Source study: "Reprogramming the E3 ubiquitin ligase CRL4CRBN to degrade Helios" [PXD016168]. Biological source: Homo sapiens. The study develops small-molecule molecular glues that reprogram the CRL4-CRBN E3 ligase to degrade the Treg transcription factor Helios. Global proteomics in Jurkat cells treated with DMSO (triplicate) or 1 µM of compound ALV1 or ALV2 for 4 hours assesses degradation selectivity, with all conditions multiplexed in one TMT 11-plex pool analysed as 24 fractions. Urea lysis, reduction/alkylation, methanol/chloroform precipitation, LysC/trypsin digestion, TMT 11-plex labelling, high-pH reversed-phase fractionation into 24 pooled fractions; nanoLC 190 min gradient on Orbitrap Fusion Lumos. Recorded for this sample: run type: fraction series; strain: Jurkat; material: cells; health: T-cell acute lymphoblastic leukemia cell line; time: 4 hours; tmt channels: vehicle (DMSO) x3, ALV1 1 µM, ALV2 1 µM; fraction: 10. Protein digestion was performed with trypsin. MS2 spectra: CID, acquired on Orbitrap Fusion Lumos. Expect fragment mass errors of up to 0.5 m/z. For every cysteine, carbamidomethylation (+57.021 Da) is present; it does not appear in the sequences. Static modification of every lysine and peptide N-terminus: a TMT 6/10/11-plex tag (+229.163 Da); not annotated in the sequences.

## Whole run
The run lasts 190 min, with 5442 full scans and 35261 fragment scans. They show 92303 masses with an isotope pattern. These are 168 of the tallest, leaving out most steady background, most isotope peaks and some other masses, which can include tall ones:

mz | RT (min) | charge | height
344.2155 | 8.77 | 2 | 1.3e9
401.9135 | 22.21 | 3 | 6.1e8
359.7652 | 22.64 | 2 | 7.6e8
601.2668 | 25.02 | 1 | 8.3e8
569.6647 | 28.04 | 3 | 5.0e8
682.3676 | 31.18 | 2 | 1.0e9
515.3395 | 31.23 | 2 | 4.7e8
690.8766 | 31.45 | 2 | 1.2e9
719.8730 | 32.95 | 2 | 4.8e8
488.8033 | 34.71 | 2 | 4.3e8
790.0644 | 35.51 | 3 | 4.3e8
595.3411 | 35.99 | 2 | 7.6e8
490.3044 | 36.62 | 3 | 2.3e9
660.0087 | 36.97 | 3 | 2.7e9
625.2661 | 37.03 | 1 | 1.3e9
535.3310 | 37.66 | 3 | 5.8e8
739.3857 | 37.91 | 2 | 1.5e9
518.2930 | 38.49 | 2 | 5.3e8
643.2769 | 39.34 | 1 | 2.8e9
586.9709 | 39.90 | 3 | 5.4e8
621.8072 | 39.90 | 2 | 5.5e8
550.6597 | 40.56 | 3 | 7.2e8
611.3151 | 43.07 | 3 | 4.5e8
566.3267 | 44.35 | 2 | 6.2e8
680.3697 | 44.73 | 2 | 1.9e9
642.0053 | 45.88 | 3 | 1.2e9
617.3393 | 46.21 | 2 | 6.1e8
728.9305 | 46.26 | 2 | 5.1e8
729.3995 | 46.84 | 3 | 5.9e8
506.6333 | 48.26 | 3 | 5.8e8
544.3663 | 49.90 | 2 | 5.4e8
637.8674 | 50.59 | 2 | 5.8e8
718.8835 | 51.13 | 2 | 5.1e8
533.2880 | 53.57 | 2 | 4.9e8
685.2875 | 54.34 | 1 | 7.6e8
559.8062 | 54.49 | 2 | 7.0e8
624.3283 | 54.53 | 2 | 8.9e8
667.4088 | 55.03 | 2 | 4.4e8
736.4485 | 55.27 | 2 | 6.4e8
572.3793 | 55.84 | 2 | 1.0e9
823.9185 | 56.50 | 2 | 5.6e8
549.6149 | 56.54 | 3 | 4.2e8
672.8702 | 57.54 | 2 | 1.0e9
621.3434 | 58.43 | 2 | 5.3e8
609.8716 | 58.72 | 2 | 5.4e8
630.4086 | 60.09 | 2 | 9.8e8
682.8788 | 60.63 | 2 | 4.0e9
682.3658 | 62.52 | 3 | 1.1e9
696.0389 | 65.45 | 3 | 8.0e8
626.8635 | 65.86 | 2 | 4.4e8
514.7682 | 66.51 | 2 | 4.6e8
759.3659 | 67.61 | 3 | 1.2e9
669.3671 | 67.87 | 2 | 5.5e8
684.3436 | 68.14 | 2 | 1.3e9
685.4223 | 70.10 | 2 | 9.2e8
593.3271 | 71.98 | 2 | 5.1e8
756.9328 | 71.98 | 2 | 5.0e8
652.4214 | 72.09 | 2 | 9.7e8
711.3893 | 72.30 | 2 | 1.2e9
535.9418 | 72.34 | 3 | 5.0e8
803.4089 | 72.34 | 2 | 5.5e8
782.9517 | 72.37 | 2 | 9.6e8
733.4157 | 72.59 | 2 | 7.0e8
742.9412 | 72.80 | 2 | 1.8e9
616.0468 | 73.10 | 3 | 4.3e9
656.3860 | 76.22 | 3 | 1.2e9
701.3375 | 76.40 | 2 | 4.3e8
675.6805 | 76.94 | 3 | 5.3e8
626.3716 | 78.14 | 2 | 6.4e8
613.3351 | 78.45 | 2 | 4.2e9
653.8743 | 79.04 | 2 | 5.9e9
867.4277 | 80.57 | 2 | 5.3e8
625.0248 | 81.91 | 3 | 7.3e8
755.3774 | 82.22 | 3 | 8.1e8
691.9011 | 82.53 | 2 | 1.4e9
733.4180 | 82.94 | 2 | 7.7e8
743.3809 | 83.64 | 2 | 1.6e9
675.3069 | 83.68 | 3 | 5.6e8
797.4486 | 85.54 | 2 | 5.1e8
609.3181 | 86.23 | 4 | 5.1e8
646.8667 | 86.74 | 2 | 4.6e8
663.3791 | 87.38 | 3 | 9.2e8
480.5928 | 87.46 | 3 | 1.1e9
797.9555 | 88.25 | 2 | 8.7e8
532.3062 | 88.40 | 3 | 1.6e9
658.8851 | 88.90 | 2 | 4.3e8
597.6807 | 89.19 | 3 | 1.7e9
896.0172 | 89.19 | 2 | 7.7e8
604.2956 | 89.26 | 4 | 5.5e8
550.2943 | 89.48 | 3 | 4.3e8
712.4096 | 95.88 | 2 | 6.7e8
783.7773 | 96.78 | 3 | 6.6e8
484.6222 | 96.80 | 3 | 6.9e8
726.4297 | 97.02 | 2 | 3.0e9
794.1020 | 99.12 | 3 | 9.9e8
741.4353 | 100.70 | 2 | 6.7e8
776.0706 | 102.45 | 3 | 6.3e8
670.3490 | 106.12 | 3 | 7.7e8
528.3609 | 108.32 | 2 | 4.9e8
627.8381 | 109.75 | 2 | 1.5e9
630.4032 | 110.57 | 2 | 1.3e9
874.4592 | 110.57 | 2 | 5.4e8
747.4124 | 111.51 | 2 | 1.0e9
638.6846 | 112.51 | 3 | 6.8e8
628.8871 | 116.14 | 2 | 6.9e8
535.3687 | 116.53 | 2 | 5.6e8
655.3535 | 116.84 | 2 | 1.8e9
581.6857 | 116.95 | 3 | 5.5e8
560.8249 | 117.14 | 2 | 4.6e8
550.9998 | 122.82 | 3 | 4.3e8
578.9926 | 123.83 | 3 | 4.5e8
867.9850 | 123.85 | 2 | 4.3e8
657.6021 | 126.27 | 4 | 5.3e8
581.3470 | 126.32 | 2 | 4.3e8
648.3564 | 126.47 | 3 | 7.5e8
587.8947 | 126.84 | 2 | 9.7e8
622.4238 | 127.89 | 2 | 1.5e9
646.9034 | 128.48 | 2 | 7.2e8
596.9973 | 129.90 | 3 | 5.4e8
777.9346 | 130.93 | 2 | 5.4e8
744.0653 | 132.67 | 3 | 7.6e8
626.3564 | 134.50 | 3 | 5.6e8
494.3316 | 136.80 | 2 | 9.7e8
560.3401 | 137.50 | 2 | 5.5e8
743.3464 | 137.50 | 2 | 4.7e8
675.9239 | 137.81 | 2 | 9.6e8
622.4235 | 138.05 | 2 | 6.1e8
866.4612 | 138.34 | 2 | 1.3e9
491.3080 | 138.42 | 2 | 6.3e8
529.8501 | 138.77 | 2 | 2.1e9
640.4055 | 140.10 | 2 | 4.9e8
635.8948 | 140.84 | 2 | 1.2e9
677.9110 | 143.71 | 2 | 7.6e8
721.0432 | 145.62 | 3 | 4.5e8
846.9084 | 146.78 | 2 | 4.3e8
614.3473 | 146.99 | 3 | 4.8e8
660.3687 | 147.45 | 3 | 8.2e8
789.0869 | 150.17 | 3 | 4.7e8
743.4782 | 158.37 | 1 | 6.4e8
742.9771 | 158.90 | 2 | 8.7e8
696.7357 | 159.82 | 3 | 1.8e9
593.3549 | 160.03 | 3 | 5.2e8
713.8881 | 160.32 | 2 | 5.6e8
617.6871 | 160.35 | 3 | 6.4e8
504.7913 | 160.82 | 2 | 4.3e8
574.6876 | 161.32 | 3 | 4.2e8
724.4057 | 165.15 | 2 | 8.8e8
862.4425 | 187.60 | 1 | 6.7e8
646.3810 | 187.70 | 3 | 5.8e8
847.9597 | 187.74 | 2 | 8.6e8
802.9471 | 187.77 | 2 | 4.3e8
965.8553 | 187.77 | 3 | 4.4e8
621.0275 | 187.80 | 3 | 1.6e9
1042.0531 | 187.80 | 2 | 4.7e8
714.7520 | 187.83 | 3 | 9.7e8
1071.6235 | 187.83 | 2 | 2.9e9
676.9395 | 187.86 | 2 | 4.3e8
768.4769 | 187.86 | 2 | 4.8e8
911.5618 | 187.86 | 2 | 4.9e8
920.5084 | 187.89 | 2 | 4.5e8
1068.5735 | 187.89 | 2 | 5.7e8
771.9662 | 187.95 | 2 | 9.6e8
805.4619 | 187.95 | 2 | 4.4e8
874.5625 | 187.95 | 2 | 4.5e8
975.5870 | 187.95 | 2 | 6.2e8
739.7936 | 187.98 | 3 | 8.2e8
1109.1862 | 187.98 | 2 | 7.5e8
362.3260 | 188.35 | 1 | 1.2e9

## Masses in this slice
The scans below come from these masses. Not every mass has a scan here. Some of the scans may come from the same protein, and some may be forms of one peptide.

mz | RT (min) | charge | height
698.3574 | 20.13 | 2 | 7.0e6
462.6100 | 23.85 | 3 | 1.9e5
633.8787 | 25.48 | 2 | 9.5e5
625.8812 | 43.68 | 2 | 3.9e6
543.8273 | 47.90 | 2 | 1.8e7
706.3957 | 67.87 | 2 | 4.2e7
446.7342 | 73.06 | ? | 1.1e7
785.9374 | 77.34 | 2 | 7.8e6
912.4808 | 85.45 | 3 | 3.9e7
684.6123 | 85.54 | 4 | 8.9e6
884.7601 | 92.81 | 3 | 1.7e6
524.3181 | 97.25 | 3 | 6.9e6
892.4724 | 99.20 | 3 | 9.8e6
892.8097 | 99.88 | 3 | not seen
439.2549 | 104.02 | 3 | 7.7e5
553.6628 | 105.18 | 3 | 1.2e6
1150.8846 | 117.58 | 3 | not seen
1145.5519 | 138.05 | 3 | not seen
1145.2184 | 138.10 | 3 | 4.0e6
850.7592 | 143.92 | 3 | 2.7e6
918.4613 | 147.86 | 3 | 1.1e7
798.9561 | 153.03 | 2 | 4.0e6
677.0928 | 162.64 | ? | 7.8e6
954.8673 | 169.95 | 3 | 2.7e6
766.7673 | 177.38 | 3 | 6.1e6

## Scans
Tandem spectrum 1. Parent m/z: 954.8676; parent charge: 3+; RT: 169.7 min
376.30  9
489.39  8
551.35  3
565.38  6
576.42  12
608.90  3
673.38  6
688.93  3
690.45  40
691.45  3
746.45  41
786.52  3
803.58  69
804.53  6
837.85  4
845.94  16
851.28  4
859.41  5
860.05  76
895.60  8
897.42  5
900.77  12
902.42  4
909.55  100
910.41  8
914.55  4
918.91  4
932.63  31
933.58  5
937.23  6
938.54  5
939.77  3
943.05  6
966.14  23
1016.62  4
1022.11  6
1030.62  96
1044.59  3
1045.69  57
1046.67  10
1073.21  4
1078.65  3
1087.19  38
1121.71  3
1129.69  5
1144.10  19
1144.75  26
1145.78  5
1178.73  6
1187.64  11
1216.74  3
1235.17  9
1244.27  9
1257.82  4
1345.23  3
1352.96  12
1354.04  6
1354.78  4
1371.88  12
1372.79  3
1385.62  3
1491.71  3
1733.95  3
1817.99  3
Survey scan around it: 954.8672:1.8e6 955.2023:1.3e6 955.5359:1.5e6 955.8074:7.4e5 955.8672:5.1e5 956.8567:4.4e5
Sequence: GKEENISCDNLVLEINSLK
Reliability: high, 99%
Source protein: Translation initiation factor eIF2B subunit epsilon (EIF2B5, Q13144)
What each peak is: 376.30 [y_1], 489.39 [y_2], 565.38 [b_6++], 576.42 [y_3], 608.90 [b_7++], 673.38 [y_4-NH3], 688.93 [b_8++], 690.45 [y_4], 691.45 [y_4 isotope], 746.45 [b_9++], 786.52 [y_5-NH3], 803.58 [y_5], 804.53 [y_5 isotope], 860.05 [b_11++], 900.77 [b_12-H2O++], 902.42 [b_4], 909.55 [b_12++], 914.55 [y_6-H2O], 932.63 [y_6], 933.58 [y_6 isotope], 966.14 [b_13++], 1016.62 [b_5], 1030.62 [b_14++], 1045.69 [y_7], 1046.67 [y_7 isotope], 1087.19 [b_15++], 1129.69 [b_6], 1144.10 [b_16++], 1144.75 [y_8], 1145.78 [y_8 isotope], 1178.73 [b_17-H2O++], 1187.64 [b_17++], 1216.74 [b_7], 1235.17 [b_18-H2O++], 1244.27 [b_18++], 1257.82 [y_9], 1371.88 [y_10], 1372.79 [y_10 isotope], 1491.71 [b_9], 1733.95 [y_13], 1817.99 [b_12]

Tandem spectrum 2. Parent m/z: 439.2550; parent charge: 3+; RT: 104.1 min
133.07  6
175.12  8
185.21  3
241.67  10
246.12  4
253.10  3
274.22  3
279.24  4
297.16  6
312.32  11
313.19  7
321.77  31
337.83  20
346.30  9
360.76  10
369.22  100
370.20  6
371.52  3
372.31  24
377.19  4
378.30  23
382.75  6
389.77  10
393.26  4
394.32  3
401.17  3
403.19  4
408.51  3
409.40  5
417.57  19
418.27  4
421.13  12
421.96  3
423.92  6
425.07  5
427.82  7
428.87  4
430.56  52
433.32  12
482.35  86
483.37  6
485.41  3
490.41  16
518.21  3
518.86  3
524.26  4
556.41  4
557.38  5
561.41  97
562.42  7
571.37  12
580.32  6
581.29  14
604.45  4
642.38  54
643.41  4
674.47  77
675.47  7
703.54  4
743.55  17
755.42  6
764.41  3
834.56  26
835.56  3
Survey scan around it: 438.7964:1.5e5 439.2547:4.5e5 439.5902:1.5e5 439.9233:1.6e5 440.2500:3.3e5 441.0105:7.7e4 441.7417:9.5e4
Sequence: FLALCLGHR
Reliability: high, 99%
Source protein: Separin (ESPL1, Q14674)
What each peak is: 175.12 [y_1], 241.67 [y_4++], 312.32 [y_2], 321.77 [y_5++], 337.83 [b_4++], 369.22 [y_3], 370.20 [y_3 isotope], 378.30 [y_6++], 433.32 [prec-H2O+++], 482.35 [y_4], 483.37 [y_4 isotope], 490.41 [b_2], 561.41 [b_3], 571.37 [b_8++], 642.38 [y_5], 643.41 [y_5 isotope], 674.47 [b_4], 675.47 [b_4 isotope], 755.42 [y_6], 834.56 [b_5], 835.56 [b_5 isotope]

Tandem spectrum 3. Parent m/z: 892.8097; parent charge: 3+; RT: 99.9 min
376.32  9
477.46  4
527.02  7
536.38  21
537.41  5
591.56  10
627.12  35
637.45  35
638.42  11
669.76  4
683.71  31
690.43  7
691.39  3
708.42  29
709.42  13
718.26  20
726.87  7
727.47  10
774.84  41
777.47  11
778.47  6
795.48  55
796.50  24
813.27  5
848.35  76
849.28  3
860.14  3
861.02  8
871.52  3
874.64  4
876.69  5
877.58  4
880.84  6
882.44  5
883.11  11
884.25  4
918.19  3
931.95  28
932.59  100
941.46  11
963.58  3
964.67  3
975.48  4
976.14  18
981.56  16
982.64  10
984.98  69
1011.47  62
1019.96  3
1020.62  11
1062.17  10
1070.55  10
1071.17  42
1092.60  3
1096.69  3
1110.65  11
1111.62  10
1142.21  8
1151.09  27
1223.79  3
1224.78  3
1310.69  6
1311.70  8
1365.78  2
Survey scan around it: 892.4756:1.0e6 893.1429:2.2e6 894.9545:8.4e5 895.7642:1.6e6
Sequence: ATNTQHAVEAISLESVSATCK isolated at M+1
Reliability: fairly high, 95%
Source protein: Isoform 3 of Centrosomal protein of 63 kDa (CEP63, Q96MT8-3) (or a close relative)
What each peak is: 376.32 [y_1], 477.46 [b_7++], 527.02 [b_8++], 536.38 [y_2], 537.41 [y_2 isotope], 591.56 [b_9++], 627.12 [b_10++], 637.45 [y_3], 638.42 [y_3 isotope], 683.71 [b_11++], 690.43 [y_4-H2O], 708.42 [y_4], 709.42 [y_4 isotope], 726.87 [b_12++], 777.47 [y_5-H2O], 795.48 [y_5], 796.50 [y_5 isotope], 848.35 [b_14++], 882.44 [b_6], 931.95 [b_16-H2O++], 941.46 [b_16++], 963.58 [y_7-H2O], 981.56 [y_7], 982.64 [y_7 isotope], 984.98 [b_17++], 1070.55 [b_19++], 1092.60 [y_8-H2O], 1110.65 [y_8], 1111.62 [y_8 isotope], 1223.79 [y_9], 1224.78 [y_9 isotope], 1310.69 [y_10], 1365.78 [b_11]

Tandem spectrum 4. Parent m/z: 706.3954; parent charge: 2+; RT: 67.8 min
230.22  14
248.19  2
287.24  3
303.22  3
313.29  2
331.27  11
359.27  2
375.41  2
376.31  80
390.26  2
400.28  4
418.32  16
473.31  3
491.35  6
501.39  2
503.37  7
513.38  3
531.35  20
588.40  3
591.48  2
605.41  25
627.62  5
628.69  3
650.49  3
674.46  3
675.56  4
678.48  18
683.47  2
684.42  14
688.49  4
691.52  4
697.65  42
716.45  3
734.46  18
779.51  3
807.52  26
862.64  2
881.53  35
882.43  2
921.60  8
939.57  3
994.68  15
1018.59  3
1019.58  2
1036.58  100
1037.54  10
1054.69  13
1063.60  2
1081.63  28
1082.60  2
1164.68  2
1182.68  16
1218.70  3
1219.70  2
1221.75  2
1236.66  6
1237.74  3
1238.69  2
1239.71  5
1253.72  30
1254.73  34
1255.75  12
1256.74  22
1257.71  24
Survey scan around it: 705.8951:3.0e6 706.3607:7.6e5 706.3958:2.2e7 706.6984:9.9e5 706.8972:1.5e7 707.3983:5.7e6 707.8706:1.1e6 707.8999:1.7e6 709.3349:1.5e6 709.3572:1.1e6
Sequence: TSLFENDK
Reliability: high, 99%
Source protein: Leucine zipper protein 1 (LUZP1, Q86V48)
What each peak is: 303.22 [a_1], 331.27 [b_1], 359.27 [y_1-NH3], 376.31 [y_1], 390.26 [a_2], 400.28 [b_2-H2O], 418.32 [b_2], 473.31 [y_2-H2O], 491.35 [y_2], 503.37 [a_3], 513.38 [b_3-H2O], 531.35 [b_3], 588.40 [y_3-NH3], 605.41 [y_3], 650.49 [a_4], 678.48 [b_4], 697.65 [prec-H2O++], 716.45 [y_4-H2O], 734.46 [y_4], 779.51 [a_5], 807.52 [b_5], 881.53 [y_5], 882.43 [y_5 isotope], 921.60 [b_6], 994.68 [y_6], 1018.59 [b_7-H2O], 1036.58 [b_7], 1037.54 [b_7 isotope], 1063.60 [y_7-H2O], 1081.63 [y_7], 1082.60 [y_7 isotope]

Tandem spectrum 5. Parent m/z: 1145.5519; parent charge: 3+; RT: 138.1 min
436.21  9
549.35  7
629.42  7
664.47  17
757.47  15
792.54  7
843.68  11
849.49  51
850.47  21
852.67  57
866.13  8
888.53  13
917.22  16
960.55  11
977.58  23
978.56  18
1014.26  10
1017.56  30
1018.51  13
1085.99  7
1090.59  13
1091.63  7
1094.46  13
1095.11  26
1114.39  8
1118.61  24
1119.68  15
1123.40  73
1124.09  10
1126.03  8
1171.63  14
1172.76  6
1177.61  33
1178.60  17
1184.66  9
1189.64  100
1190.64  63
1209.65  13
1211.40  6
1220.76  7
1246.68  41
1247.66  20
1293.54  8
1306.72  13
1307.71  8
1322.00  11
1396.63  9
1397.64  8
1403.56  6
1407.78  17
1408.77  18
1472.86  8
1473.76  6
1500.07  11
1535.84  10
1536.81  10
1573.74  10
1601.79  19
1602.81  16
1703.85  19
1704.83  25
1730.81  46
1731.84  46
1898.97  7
Sequence: QSALQMETAGPEEEPAGATESLQGQDLFNR isolated at M+1
Reliability: high, 98%
Source protein: Centrosomal protein of 192 kDa (CEP192, Q8TEP8)
What each peak is: 436.21 [y_3], 549.35 [y_4], 629.42 [b_4], 664.47 [y_5], 757.47 [b_5], 792.54 [y_6], 843.68 [y_16-H2O++], 849.49 [y_7], 850.47 [y_7 isotope], 852.67 [y_16++], 866.13 [b_14++], 888.53 [b_6], 917.22 [y_17++], 960.55 [y_8-NH3], 977.58 [y_8], 1014.26 [b_18++], 1017.56 [b_7], 1018.51 [b_7 isotope], 1090.59 [y_9], 1091.63 [y_9 isotope], 1094.46 [y_20++], 1118.61 [b_8], 1119.68 [b_8 isotope], 1123.40 [y_21++], 1171.63 [b_9-H2O], 1177.61 [y_10], 1178.60 [y_10 isotope], 1189.64 [b_9], 1190.64 [b_9 isotope], 1246.68 [b_10], 1247.66 [b_10 isotope], 1293.54 [b_23++], 1306.72 [y_11], 1307.71 [y_11 isotope], 1322.00 [b_24++], 1403.56 [y_26++], 1407.78 [y_12], 1408.77 [y_12 isotope], 1472.86 [b_12], 1473.76 [b_12 isotope], 1500.07 [b_27++], 1535.84 [y_14], 1536.81 [y_14 isotope], 1573.74 [b_28++ or a_13], 1601.79 [b_13], 1602.81 [b_13 isotope], 1703.85 [y_16], 1704.83 [y_16 isotope], 1730.81 [b_14], 1731.84 [b_14 isotope], 1898.97 [b_16]

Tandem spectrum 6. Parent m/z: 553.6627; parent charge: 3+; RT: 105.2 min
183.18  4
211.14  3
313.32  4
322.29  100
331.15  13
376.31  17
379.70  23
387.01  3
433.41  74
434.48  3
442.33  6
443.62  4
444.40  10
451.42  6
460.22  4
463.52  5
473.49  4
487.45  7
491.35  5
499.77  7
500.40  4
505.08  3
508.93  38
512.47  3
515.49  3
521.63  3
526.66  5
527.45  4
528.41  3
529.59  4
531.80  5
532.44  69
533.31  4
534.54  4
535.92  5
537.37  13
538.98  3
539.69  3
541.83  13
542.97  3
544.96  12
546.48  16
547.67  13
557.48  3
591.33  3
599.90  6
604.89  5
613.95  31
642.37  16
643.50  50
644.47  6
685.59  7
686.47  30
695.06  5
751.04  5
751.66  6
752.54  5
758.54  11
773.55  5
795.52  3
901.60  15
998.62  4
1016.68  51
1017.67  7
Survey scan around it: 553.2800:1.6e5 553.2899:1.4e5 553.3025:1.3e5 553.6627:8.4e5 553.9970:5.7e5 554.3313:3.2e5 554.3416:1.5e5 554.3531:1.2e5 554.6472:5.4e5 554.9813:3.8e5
Sequence: TILESQDPLGK
Reliability: high, 99%
Source protein: tRNA pseudouridine synthase-like 1 (PUSL1, Q8N0Z8)
What each peak is: 322.29 [y_4++], 331.15 [b_1], 376.31 [y_1], 379.70 [y_5++], 433.41 [y_2], 434.48 [y_2 isotope], 444.40 [b_2], 451.42 [b_6++], 487.45 [y_7++], 508.93 [b_7++], 546.48 [y_3], 557.48 [b_3], 613.95 [b_9++], 642.37 [b_10++], 643.50 [y_4], 644.47 [y_4 isotope], 686.47 [b_4], 758.54 [y_5], 773.55 [b_5], 901.60 [b_6], 998.62 [b_7-H2O], 1016.68 [b_7], 1017.67 [b_7 isotope]

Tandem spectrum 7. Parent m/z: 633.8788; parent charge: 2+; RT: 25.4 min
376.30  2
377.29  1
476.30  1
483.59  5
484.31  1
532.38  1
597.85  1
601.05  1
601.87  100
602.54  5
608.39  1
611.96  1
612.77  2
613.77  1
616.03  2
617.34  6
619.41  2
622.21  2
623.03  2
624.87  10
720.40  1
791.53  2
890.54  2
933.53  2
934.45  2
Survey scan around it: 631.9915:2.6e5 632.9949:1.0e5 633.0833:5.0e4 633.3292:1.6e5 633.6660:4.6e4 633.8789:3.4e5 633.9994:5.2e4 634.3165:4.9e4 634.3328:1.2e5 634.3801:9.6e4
Sequence: M[+15.9949]VATSGVK
Reliability: fairly high, 90%
Source protein: Origin recognition complex subunit 6 (ORC6, Q9Y5N6)
What each peak is: 376.30 [y_1], 602.54 [y_4-NH3], 624.87 [prec-H2O++]

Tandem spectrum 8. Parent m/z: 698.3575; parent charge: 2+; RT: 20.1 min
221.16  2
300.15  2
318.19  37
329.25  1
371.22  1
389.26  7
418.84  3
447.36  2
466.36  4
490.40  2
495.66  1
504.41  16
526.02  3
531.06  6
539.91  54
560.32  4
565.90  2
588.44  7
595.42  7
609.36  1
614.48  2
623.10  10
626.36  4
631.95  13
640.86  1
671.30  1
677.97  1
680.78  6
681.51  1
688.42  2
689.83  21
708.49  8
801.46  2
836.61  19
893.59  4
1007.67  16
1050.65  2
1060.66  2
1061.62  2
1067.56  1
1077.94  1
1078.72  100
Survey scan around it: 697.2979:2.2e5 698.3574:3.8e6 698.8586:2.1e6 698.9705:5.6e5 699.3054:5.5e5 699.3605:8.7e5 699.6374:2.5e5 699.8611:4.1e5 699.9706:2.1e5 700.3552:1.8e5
Sequence: VHELQGNAPSD
Reliability: high, 99%
Source protein: Elongator complex protein 1 (ELP1, O95163)
What each peak is: 221.16 [y_2], 300.15 [y_3-H2O], 318.19 [y_3], 389.26 [y_4], 418.84 [b_5++], 447.36 [b_6++], 466.36 [b_2], 504.41 [b_7++], 539.91 [b_8++], 560.32 [y_6], 588.44 [b_9++], 595.42 [b_3], 623.10 [b_10-H2O++], 631.95 [b_10++], 688.42 [y_7], 708.49 [b_4], 836.61 [b_5], 893.59 [b_6], 1007.67 [b_7], 1060.66 [b_8-H2O], 1078.72 [b_8]

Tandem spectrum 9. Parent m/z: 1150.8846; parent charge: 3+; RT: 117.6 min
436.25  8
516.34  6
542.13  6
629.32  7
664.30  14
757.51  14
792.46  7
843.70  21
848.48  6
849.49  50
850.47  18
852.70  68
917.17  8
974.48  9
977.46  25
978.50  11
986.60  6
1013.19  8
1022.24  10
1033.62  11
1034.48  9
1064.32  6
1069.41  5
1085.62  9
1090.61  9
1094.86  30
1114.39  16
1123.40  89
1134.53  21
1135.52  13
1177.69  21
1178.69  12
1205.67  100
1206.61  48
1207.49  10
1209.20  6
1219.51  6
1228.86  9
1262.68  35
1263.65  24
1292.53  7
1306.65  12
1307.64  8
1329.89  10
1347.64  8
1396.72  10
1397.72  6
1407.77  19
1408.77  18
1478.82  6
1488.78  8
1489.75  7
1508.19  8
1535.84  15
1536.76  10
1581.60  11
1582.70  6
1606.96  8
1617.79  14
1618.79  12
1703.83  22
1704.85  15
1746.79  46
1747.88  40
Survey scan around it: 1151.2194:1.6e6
Sequence: QSALQM[+15.9949]ETAGPEEEPAGATESLQGQDLFNR isolated at M+1
Reliability: high, 98%
Source protein: Centrosomal protein of 192 kDa (CEP192, Q8TEP8)
What each peak is: 436.25 [y_3], 516.34 [b_3], 629.32 [b_4], 664.30 [y_5], 757.51 [b_5], 792.46 [y_6], 843.70 [y_16-H2O++], 849.49 [y_7], 850.47 [y_7 isotope], 852.70 [y_16++], 917.17 [y_17++], 977.46 [y_8], 978.50 [y_8 isotope], 986.60 [b_17++], 1013.19 [b_18-H2O++], 1022.24 [b_18++], 1033.62 [b_7], 1034.48 [b_7 isotope], 1085.62 [y_20-H2O++], 1090.61 [y_9], 1094.86 [y_20++], 1123.40 [y_21++], 1134.53 [b_8], 1135.52 [b_8 isotope], 1177.69 [y_10], 1178.69 [y_10 isotope], 1205.67 [b_9], 1206.61 [b_9 isotope], 1209.20 [y_23++], 1262.68 [b_10], 1263.65 [b_10 isotope], 1306.65 [y_11], 1307.64 [y_11 isotope], 1329.89 [b_24++], 1407.77 [y_12], 1408.77 [y_12 isotope], 1478.82 [y_13], 1488.78 [b_12], 1489.75 [b_12 isotope], 1535.84 [y_14], 1536.76 [y_14 isotope], 1581.60 [b_28++], 1606.96 [y_15], 1617.79 [b_13], 1618.79 [b_13 isotope], 1703.83 [y_16], 1704.85 [y_16 isotope], 1746.79 [b_14], 1747.88 [b_14 isotope]

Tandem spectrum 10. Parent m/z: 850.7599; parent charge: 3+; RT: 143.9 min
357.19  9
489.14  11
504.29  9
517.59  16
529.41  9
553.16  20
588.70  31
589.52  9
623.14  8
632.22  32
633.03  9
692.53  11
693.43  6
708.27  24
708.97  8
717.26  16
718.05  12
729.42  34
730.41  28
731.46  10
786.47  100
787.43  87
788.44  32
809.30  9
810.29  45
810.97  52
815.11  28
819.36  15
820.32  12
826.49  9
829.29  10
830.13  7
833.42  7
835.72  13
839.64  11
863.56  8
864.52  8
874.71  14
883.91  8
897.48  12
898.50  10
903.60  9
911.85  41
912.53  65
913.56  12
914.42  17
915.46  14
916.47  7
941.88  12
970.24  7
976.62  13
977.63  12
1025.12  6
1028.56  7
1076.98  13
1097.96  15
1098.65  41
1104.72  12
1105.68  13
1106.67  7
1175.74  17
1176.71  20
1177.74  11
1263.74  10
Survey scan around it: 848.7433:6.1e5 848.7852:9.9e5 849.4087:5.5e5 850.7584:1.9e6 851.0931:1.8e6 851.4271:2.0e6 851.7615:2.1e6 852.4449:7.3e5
Sequence: SVLYGNLGAASCTLQGPQFGSHG
Reliability: high, 99%
Source protein: tRNA pseudouridine synthase-like 1 (PUSL1, Q8N0Z8)
What each peak is: 357.19 [y_4], 504.29 [y_5], 529.41 [b_3], 588.70 [b_10++], 623.14 [b_11-H2O++], 632.22 [y_6 or b_11++], 692.53 [b_4], 693.43 [b_4 isotope], 729.42 [y_7], 786.47 [y_8], 810.29 [b_14-H2O++], 819.36 [b_14++], 863.56 [b_6], 897.48 [y_9-NH3], 911.85 [b_16++], 914.42 [y_9], 976.62 [b_7], 1097.96 [b_19++], 1104.72 [b_9], 1175.74 [b_10]

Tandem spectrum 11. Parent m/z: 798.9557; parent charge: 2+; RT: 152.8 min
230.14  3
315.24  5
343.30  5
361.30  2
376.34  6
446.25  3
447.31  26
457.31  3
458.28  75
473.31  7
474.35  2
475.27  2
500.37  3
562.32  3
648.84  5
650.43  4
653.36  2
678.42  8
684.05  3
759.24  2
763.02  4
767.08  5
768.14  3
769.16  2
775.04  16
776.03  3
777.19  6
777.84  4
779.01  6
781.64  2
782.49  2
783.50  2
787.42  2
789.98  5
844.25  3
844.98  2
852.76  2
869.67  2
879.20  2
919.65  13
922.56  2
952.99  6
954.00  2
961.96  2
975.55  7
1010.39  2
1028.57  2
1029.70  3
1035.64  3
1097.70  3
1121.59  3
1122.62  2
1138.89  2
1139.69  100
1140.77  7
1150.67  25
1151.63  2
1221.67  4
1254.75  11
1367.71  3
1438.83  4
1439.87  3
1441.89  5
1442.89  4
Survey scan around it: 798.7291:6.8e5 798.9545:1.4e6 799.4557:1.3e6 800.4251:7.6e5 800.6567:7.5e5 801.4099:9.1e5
Sequence: LN[+0.9840]GYPFLDAK
Reliability: high, 98%
Source protein: H(+)/Cl(-) exchange transporter 3 (CLCN3, P51790)
What each peak is: 315.24 [a_1], 343.30 [b_1], 376.34 [y_1], 447.31 [y_2], 458.28 [b_2], 562.32 [y_3], 650.43 [a_4], 678.42 [b_4], 789.98 [prec-H2O++], 919.65 [y_6], 922.56 [b_6], 1035.64 [b_7], 1121.59 [y_8-H2O], 1139.69 [y_8], 1140.77 [y_8 isotope], 1150.67 [b_8], 1151.63 [b_8 isotope], 1221.67 [b_9], 1254.75 [y_9]

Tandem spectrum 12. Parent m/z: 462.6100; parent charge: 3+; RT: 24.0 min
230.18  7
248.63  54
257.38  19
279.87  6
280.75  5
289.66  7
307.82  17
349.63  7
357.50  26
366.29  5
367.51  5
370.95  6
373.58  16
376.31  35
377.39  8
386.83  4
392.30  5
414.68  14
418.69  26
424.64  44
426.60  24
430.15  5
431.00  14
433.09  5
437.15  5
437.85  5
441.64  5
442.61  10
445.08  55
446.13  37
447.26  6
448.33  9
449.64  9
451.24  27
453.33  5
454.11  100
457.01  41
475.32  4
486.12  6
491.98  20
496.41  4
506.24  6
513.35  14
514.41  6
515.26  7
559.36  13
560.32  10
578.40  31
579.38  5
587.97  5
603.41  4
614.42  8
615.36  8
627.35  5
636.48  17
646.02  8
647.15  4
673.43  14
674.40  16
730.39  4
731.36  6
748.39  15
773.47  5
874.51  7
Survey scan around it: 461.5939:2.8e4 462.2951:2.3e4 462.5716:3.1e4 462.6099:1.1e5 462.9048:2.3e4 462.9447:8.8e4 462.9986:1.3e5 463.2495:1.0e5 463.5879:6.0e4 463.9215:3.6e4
Sequence: SQLDVTHK
Reliability: high, 99%
Source protein: Isoform 3 of Centrosomal protein of 63 kDa (CEP63, Q96MT8-3) (or a close relative)
What each peak is: 257.38 [y_2++], 307.82 [y_3++], 357.50 [y_4++ or y_7+++], 376.31 [y_1], 377.39 [y_1 isotope], 386.83 [b_5++], 414.68 [y_5++], 445.08 [b_2], 457.01 [prec-H2O+++], 513.35 [y_2], 514.41 [y_2 isotope], 614.42 [y_3], 673.43 [b_4]

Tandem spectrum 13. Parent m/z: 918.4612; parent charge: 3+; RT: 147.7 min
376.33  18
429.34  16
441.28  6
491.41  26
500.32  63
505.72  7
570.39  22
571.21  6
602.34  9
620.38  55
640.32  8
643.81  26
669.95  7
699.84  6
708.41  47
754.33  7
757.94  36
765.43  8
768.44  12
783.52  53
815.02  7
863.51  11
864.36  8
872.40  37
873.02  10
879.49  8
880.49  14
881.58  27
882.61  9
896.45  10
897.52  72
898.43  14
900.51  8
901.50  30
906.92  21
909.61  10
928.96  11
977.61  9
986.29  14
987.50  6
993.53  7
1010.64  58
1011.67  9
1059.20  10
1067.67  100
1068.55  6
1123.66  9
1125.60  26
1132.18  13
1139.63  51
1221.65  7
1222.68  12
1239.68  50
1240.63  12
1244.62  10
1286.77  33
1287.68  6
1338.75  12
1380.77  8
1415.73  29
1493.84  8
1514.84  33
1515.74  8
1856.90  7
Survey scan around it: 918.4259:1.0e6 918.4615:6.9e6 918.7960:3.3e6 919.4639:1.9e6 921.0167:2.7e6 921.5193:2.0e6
Sequence: AQAPGNLEEFEVNDLNYEDK
Reliability: high, 99%
Source protein: Separin (ESPL1, Q14674)
What each peak is: 376.33 [y_1], 429.34 [b_2], 441.28 [b_7++], 491.41 [y_2], 500.32 [b_3], 570.39 [b_9++], 602.34 [y_3-H2O], 620.38 [y_3], 643.81 [b_10++], 669.95 [y_9++], 708.41 [b_11++], 757.94 [b_12++], 765.43 [y_4-H2O], 768.44 [b_6], 783.52 [y_4], 815.02 [b_13++], 872.40 [y_12++ or b_14++], 879.49 [y_5-H2O], 880.49 [y_5-NH3], 881.58 [b_7], 882.61 [b_7 isotope], 897.52 [y_5], 898.43 [y_5 isotope], 928.96 [b_15++], 986.29 [b_16++], 1010.64 [y_6 or b_8], 1067.67 [b_17++], 1125.60 [y_7], 1132.18 [b_18++], 1139.63 [b_9], 1221.65 [y_8-H2O], 1222.68 [y_8-NH3], 1239.68 [y_8], 1240.63 [y_8 isotope], 1286.77 [b_10], 1287.68 [b_10 isotope], 1338.75 [y_9], 1415.73 [b_11], 1514.84 [b_12], 1515.74 [b_12 isotope], 1856.90 [b_15]

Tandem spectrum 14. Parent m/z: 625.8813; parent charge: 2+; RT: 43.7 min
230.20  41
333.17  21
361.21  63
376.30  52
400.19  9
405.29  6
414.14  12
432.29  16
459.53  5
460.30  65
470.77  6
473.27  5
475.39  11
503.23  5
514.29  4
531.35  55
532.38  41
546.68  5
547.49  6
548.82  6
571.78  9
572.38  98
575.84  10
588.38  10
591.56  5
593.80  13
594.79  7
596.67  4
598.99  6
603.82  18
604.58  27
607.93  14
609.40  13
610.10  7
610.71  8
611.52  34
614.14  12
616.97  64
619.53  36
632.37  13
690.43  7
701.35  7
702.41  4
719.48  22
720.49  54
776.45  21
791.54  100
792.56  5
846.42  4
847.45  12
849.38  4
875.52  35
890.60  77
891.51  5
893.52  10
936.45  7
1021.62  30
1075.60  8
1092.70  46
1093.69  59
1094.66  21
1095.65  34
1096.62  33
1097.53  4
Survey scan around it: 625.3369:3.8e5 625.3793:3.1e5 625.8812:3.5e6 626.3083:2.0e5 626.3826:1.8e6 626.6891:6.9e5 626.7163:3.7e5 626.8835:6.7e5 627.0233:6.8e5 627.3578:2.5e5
Sequence: MVATSGVK
Reliability: high, 99%
Source protein: Origin recognition complex subunit 6 (ORC6, Q9Y5N6)
What each peak is: 333.17 [a_1], 361.21 [b_1], 376.30 [y_1], 432.29 [a_2], 460.30 [b_2], 475.39 [y_2], 503.23 [a_3], 531.35 [b_3], 616.97 [prec-H2O++], 619.53 [y_4], 632.37 [b_4], 701.35 [b_5-H2O], 719.48 [b_5], 720.49 [y_5], 776.45 [b_6], 791.54 [y_6], 792.56 [y_6 isotope], 875.52 [b_7], 890.60 [y_7], 891.51 [y_7 isotope]

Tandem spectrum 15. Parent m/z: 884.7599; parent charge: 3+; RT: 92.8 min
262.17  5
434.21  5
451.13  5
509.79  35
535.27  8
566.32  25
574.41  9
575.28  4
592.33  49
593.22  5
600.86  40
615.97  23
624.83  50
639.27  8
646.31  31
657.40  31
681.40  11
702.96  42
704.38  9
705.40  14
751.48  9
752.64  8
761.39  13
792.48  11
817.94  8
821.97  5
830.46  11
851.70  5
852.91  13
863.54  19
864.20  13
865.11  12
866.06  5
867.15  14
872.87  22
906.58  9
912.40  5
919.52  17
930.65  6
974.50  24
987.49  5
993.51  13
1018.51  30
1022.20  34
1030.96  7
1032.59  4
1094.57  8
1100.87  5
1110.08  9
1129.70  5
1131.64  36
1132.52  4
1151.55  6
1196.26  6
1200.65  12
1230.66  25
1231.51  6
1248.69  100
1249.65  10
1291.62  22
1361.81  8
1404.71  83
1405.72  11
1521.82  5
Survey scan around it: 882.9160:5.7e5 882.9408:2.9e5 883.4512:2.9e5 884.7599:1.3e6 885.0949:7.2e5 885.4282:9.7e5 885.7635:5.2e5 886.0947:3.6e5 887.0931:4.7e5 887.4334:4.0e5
Sequence: ESEESQVICLPGTSNSIGTGDSR
Reliability: high, 99%
Source protein: Centrosomal protein of 192 kDa (CEP192, Q8TEP8)
What each peak is: 262.17 [y_2], 434.21 [y_4], 509.79 [b_7++], 535.27 [y_5], 566.32 [b_8++], 592.33 [y_6], 593.22 [y_6 isotope], 615.97 [y_13-H2O++], 624.83 [y_13++], 646.31 [b_9++], 681.40 [y_14++], 702.96 [b_10++], 704.38 [b_4], 705.40 [y_7], 751.48 [b_11++], 761.39 [y_15++], 792.48 [y_8], 817.94 [y_16++], 830.46 [b_13++], 906.58 [y_9], 919.52 [b_6], 974.50 [b_16++], 993.51 [y_10], 1018.51 [b_7], 1022.20 [b_17-H2O++], 1094.57 [y_11], 1110.08 [b_19++], 1129.70 [b_20-H2O++], 1131.64 [b_8], 1132.52 [b_8 isotope], 1151.55 [y_12], 1196.26 [b_21++], 1230.66 [b_22-H2O++ or y_13-H2O], 1248.69 [y_13], 1249.65 [y_13 isotope], 1291.62 [b_9], 1361.81 [y_14], 1404.71 [b_10], 1405.72 [b_10 isotope], 1521.82 [y_15]

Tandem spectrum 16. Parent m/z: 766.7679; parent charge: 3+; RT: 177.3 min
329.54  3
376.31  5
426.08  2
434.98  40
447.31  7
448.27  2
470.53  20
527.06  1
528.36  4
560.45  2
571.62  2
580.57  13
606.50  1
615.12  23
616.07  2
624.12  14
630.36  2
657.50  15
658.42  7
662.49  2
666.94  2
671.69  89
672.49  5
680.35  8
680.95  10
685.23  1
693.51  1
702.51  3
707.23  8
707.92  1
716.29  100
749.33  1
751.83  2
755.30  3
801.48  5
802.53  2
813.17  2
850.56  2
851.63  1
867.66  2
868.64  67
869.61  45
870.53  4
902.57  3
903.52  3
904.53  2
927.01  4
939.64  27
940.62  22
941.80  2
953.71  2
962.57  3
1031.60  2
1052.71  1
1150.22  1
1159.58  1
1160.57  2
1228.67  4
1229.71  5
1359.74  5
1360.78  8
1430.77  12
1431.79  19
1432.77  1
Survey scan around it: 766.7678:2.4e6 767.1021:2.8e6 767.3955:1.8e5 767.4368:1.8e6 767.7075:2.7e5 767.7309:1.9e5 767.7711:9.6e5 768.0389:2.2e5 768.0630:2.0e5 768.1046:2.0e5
Sequence: NLASWTQESIAPNPLAK
Reliability: high, 99%
Source protein: Protein OSCP1 (OSCP1, Q8WVF1)
What each peak is: 329.54 [y_4++], 376.31 [y_1], 434.98 [y_6++], 447.31 [y_2], 448.27 [y_2 isotope], 470.53 [y_7++], 528.36 [b_3], 580.57 [b_8++], 615.12 [b_9-H2O++], 624.12 [b_9++], 657.50 [y_4], 658.42 [y_4 isotope], 671.69 [b_10-H2O++], 680.35 [b_10++], 707.23 [b_11-H2O++], 716.29 [b_11++], 801.48 [b_5], 802.53 [b_5 isotope], 868.64 [y_6], 869.61 [y_6 isotope], 902.57 [b_6], 939.64 [y_7], 1052.71 [y_8], 1159.58 [b_8], 1228.67 [b_9-H2O], 1229.71 [b_9-NH3], 1359.74 [b_10], 1430.77 [b_11]

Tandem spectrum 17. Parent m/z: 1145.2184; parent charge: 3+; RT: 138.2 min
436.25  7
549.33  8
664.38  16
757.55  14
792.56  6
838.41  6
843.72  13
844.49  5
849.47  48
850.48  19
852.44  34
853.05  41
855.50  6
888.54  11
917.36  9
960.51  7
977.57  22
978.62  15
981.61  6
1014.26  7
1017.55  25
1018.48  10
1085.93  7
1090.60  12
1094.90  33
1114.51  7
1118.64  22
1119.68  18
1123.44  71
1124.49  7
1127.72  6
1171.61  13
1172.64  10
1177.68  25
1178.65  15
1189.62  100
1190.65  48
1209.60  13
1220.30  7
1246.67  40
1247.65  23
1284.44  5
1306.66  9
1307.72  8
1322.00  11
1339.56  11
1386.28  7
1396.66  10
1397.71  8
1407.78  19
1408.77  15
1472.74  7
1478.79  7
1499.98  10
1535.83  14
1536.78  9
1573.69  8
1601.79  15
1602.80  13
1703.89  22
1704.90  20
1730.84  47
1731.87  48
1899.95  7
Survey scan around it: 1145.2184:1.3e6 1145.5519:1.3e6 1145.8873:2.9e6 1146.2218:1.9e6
Sequence: QSALQMETAGPEEEPAGATESLQGQDLFNR
Reliability: high, 99%
Source protein: Centrosomal protein of 192 kDa (CEP192, Q8TEP8)
What each peak is: 436.25 [y_3], 549.33 [y_4], 664.38 [y_5], 757.55 [b_5], 792.56 [y_6], 849.47 [y_7], 850.48 [y_7 isotope], 852.44 [y_16++], 888.54 [b_6], 917.36 [y_17++], 960.51 [y_8-NH3], 977.57 [y_8], 981.61 [y_18++], 1014.26 [b_18++], 1017.55 [b_7], 1018.48 [b_7 isotope], 1090.60 [y_9], 1094.90 [y_20++], 1118.64 [b_8], 1119.68 [b_8 isotope], 1123.44 [y_21++], 1171.61 [b_9-H2O], 1177.68 [y_10], 1178.65 [y_10 isotope], 1189.62 [b_9], 1190.65 [b_9 isotope], 1220.30 [b_22-H2O++], 1246.67 [b_10], 1247.65 [b_10 isotope], 1306.66 [y_11], 1307.72 [y_11 isotope], 1322.00 [b_24++], 1339.56 [y_25++], 1407.78 [y_12], 1408.77 [y_12 isotope], 1472.74 [b_12], 1478.79 [y_13], 1499.98 [b_27++], 1535.83 [y_14], 1536.78 [y_14 isotope], 1601.79 [b_13], 1602.80 [b_13 isotope], 1703.89 [y_16], 1704.90 [y_16 isotope], 1730.84 [b_14], 1731.87 [b_14 isotope]

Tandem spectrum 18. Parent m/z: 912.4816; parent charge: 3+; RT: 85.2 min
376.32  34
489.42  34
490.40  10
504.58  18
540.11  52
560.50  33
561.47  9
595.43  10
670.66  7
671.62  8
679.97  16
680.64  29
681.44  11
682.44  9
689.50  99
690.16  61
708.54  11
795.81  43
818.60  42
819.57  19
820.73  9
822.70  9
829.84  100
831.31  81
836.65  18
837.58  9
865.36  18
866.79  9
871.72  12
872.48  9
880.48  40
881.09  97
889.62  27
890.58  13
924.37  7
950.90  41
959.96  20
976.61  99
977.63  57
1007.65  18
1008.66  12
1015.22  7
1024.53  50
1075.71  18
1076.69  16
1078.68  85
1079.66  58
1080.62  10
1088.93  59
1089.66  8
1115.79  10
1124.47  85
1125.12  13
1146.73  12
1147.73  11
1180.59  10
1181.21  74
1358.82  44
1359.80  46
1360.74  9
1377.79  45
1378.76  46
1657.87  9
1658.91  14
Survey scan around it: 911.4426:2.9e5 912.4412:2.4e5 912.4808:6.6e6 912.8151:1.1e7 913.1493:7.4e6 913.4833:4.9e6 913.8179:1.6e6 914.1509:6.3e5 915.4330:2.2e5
Relative to scan 8, the neutral mass is about 1339.72 Da heavier. Recurring here: that scan's b_3, b_4, b_5, b_7, b_7++, b_8 and b_8++. Moved by the same mass, divided by the ion's charge: scan 8's b_5++ to 1088.93 (b_19++ here), y_3 to 1657.87 (y_14 here).
Sequence: VHELQGNAPSDPDAVSAEEALK
Reliability: high, 99%
Source protein: Elongator complex protein 1 (ELP1, O95163)
What each peak is: 376.32 [y_1], 489.42 [y_2], 490.40 [y_2 isotope], 504.58 [b_7++], 540.11 [b_8++], 560.50 [y_3], 561.47 [y_3 isotope], 595.43 [b_3], 679.97 [y_11++], 689.50 [y_4], 708.54 [b_4], 795.81 [b_13++], 818.60 [y_5], 829.84 [y_14++], 831.31 [b_14++], 836.65 [b_5], 837.58 [b_5 isotope], 865.36 [y_15++], 880.48 [b_15++], 889.62 [y_6], 890.58 [y_6 isotope], 924.37 [b_16++], 950.90 [y_17++], 959.96 [b_17++], 976.61 [y_7], 977.63 [y_7 isotope], 1007.65 [b_7], 1008.66 [b_7 isotope], 1075.71 [y_8], 1078.68 [b_8], 1079.66 [b_8 isotope], 1088.93 [b_19++], 1124.47 [b_20++], 1146.73 [y_9], 1180.59 [b_21++], 1358.82 [y_11], 1359.80 [b_11-H2O], 1360.74 [b_11-H2O isotope], 1377.79 [b_11], 1378.76 [b_11 isotope], 1657.87 [y_14]

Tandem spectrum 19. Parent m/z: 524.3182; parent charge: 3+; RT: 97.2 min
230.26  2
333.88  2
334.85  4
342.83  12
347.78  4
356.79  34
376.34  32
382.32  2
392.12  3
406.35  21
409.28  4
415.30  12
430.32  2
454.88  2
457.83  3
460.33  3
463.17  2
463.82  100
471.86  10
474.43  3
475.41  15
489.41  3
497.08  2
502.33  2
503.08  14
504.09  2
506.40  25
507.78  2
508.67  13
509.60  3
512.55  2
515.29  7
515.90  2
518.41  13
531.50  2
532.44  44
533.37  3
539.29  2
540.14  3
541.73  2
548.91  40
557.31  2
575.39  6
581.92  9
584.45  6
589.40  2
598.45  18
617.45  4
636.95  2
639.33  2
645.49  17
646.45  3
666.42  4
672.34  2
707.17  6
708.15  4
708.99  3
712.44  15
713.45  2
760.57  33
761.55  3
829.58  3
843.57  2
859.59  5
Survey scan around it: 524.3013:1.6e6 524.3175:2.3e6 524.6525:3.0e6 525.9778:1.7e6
Sequence: LMTHVDLGVK
Reliability: high, 99%
Source protein: Chaperone Ric-8B (RIC8B, Q9NVN3)
What each peak is: 356.79 [b_4++], 376.34 [y_1], 406.35 [b_5++], 430.32 [y_6++], 463.82 [b_6++], 474.43 [b_2], 475.41 [y_2], 518.41 [prec-H2O+++], 532.44 [y_3], 533.37 [y_3 isotope], 548.91 [b_8++], 575.39 [b_3], 598.45 [b_9++], 645.49 [y_4], 646.45 [y_4 isotope], 712.44 [b_4], 713.45 [b_4 isotope], 760.57 [y_5], 761.55 [y_5 isotope], 859.59 [y_6]

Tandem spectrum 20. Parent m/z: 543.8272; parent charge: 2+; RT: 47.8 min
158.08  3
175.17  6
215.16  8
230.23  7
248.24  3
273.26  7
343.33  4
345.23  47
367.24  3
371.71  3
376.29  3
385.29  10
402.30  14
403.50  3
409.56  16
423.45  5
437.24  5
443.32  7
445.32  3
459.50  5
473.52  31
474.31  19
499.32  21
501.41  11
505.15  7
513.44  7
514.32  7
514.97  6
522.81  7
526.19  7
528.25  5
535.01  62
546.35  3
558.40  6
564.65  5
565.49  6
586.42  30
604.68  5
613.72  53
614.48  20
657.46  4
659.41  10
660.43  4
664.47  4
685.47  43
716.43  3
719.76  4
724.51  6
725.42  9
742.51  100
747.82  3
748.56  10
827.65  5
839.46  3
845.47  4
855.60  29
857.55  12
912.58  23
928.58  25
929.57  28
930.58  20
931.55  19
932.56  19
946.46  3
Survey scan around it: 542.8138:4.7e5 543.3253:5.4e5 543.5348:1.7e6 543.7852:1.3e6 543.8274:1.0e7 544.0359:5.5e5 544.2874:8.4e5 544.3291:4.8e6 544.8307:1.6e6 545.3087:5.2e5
Sequence: DQLVGLGR
Reliability: high, 99%
Source protein: Elongator complex protein 1 (ELP1, O95163)
What each peak is: 158.08 [y_1-NH3], 175.17 [y_1], 215.16 [y_2-NH3], 345.23 [b_1 or y_3], 385.29 [y_4-NH3], 402.30 [y_4], 445.32 [a_2], 501.41 [y_5], 535.01 [prec-H2O++], 558.40 [a_3], 586.42 [b_3], 614.48 [y_6], 657.46 [a_4], 685.47 [b_4], 725.42 [b_5-NH3], 742.51 [y_7], 855.60 [b_6], 912.58 [b_7]

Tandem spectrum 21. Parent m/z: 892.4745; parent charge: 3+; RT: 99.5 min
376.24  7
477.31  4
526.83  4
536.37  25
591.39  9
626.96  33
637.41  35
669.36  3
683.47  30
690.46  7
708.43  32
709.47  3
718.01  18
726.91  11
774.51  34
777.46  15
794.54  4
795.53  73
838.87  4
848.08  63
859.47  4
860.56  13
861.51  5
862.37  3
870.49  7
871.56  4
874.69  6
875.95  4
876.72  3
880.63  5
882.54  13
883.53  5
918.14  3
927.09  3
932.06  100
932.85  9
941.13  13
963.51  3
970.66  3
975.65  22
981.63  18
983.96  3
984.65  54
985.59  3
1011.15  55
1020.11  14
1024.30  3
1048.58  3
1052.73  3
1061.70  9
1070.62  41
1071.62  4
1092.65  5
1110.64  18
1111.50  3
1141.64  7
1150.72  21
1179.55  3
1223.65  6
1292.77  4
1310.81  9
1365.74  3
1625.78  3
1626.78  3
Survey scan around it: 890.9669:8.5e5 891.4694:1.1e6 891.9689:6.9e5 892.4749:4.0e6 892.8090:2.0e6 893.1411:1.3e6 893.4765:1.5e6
Sequence: ATNTQHAVEAISLESVSATCK
Reliability: high, 99%
Source protein: Isoform 3 of Centrosomal protein of 63 kDa (CEP63, Q96MT8-3) (or a close relative)
What each peak is: 376.24 [y_1], 477.31 [b_7++], 526.83 [b_8++], 536.37 [y_2], 591.39 [b_9++], 626.96 [b_10++], 637.41 [y_3], 683.47 [b_11++], 690.46 [y_4-H2O], 708.43 [y_4], 709.47 [y_4 isotope], 718.01 [b_12-H2O++], 726.91 [b_12++], 774.51 [b_13-H2O++], 777.46 [y_5-H2O], 795.53 [y_5], 848.08 [b_14++], 882.54 [b_6], 883.53 [b_6 isotope], 932.06 [b_16-H2O++], 941.13 [b_16++], 963.51 [y_7-H2O], 975.65 [b_17-H2O++], 981.63 [y_7], 984.65 [b_17++], 1011.15 [b_18-H2O++], 1020.11 [b_18++], 1052.73 [b_8], 1061.70 [b_19-H2O++], 1070.62 [b_19++], 1092.65 [y_8-H2O], 1110.64 [y_8], 1111.50 [y_8 isotope], 1141.64 [b_20-H2O++], 1150.72 [b_20++], 1223.65 [y_9], 1292.77 [y_10-H2O], 1310.81 [y_10], 1365.74 [b_11]

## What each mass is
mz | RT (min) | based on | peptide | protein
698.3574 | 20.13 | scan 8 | VHELQGNAPSD | ELP1
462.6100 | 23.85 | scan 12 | SQLDVTHK | CEP63 (or a close relative)
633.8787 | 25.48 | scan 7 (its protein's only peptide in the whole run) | M[+15.9949]VATSGVK | ORC6 (rests on one peptide)
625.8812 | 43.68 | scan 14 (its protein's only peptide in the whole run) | MVATSGVK | ORC6 (rests on one peptide)
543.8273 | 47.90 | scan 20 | DQLVGLGR | ELP1
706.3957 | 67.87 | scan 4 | TSLFENDK | LUZP1
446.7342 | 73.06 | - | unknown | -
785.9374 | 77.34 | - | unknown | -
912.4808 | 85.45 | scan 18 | VHELQGNAPSDPDAVSAEEALK | ELP1
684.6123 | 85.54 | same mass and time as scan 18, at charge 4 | VHELQGNAPSDPDAVSAEEALK | ELP1
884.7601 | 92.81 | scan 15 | ESEESQVICLPGTSNSIGTGDSR | CEP192
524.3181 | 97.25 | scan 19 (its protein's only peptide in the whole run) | LMTHVDLGVK | RIC8B (rests on one peptide)
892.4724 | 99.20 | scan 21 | ATNTQHAVEAISLESVSATCK | CEP63 (or a close relative)
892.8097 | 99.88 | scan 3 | ATNTQHAVEAISLESVSATCK isolated at M+1 | CEP63 (or a close relative)
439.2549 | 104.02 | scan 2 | FLALCLGHR | ESPL1
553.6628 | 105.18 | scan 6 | TILESQDPLGK | PUSL1
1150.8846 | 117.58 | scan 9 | QSALQM[+15.9949]ETAGPEEEPAGATESLQGQDLFNR isolated at M+1 | CEP192
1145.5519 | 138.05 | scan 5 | QSALQMETAGPEEEPAGATESLQGQDLFNR isolated at M+1 | CEP192
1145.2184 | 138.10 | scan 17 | QSALQMETAGPEEEPAGATESLQGQDLFNR | CEP192
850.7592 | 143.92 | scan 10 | SVLYGNLGAASCTLQGPQFGSHG | PUSL1
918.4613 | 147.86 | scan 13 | AQAPGNLEEFEVNDLNYEDK | ESPL1
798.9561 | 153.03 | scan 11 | LN[+0.9840]GYPFLDAK | CLCN3
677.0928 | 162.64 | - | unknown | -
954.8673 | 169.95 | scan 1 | GKEENISCDNLVLEINSLK | EIF2B5
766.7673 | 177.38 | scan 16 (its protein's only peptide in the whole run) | NLASWTQESIAPNPLAK | OSCP1 (rests on one peptide)

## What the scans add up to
- Scans 2 and 13: 2 peptides of Separin (ESPL1, Q14674). These scans cover residues 703-722 and 1603-1611 of its 2120 residues.
- Scans 3, 12 and 21: 2 peptides of Isoform 3 of Centrosomal protein of 63 kDa (CEP63, Q96MT8-3). These scans cover residues 66-73 and 299-319 of its 495 residues. Each could also come from a close relative.
- Scans 5, 9, 15 and 17: 2 peptides of Centrosomal protein of 192 kDa (CEP192, Q8TEP8). These scans cover residues 118-147 and 296-318 of its 2537 residues.
- Scans 6 and 10: 2 peptides of tRNA pseudouridine synthase-like 1 (PUSL1, Q8N0Z8). These scans cover residues 256-266 and 281-303 of its 303 residues.
- Scans 8, 18 and 20: 3 peptides of Elongator complex protein 1 (ELP1, O95163). These scans cover residues 858-879 and 1043-1050 of its 1332 residues.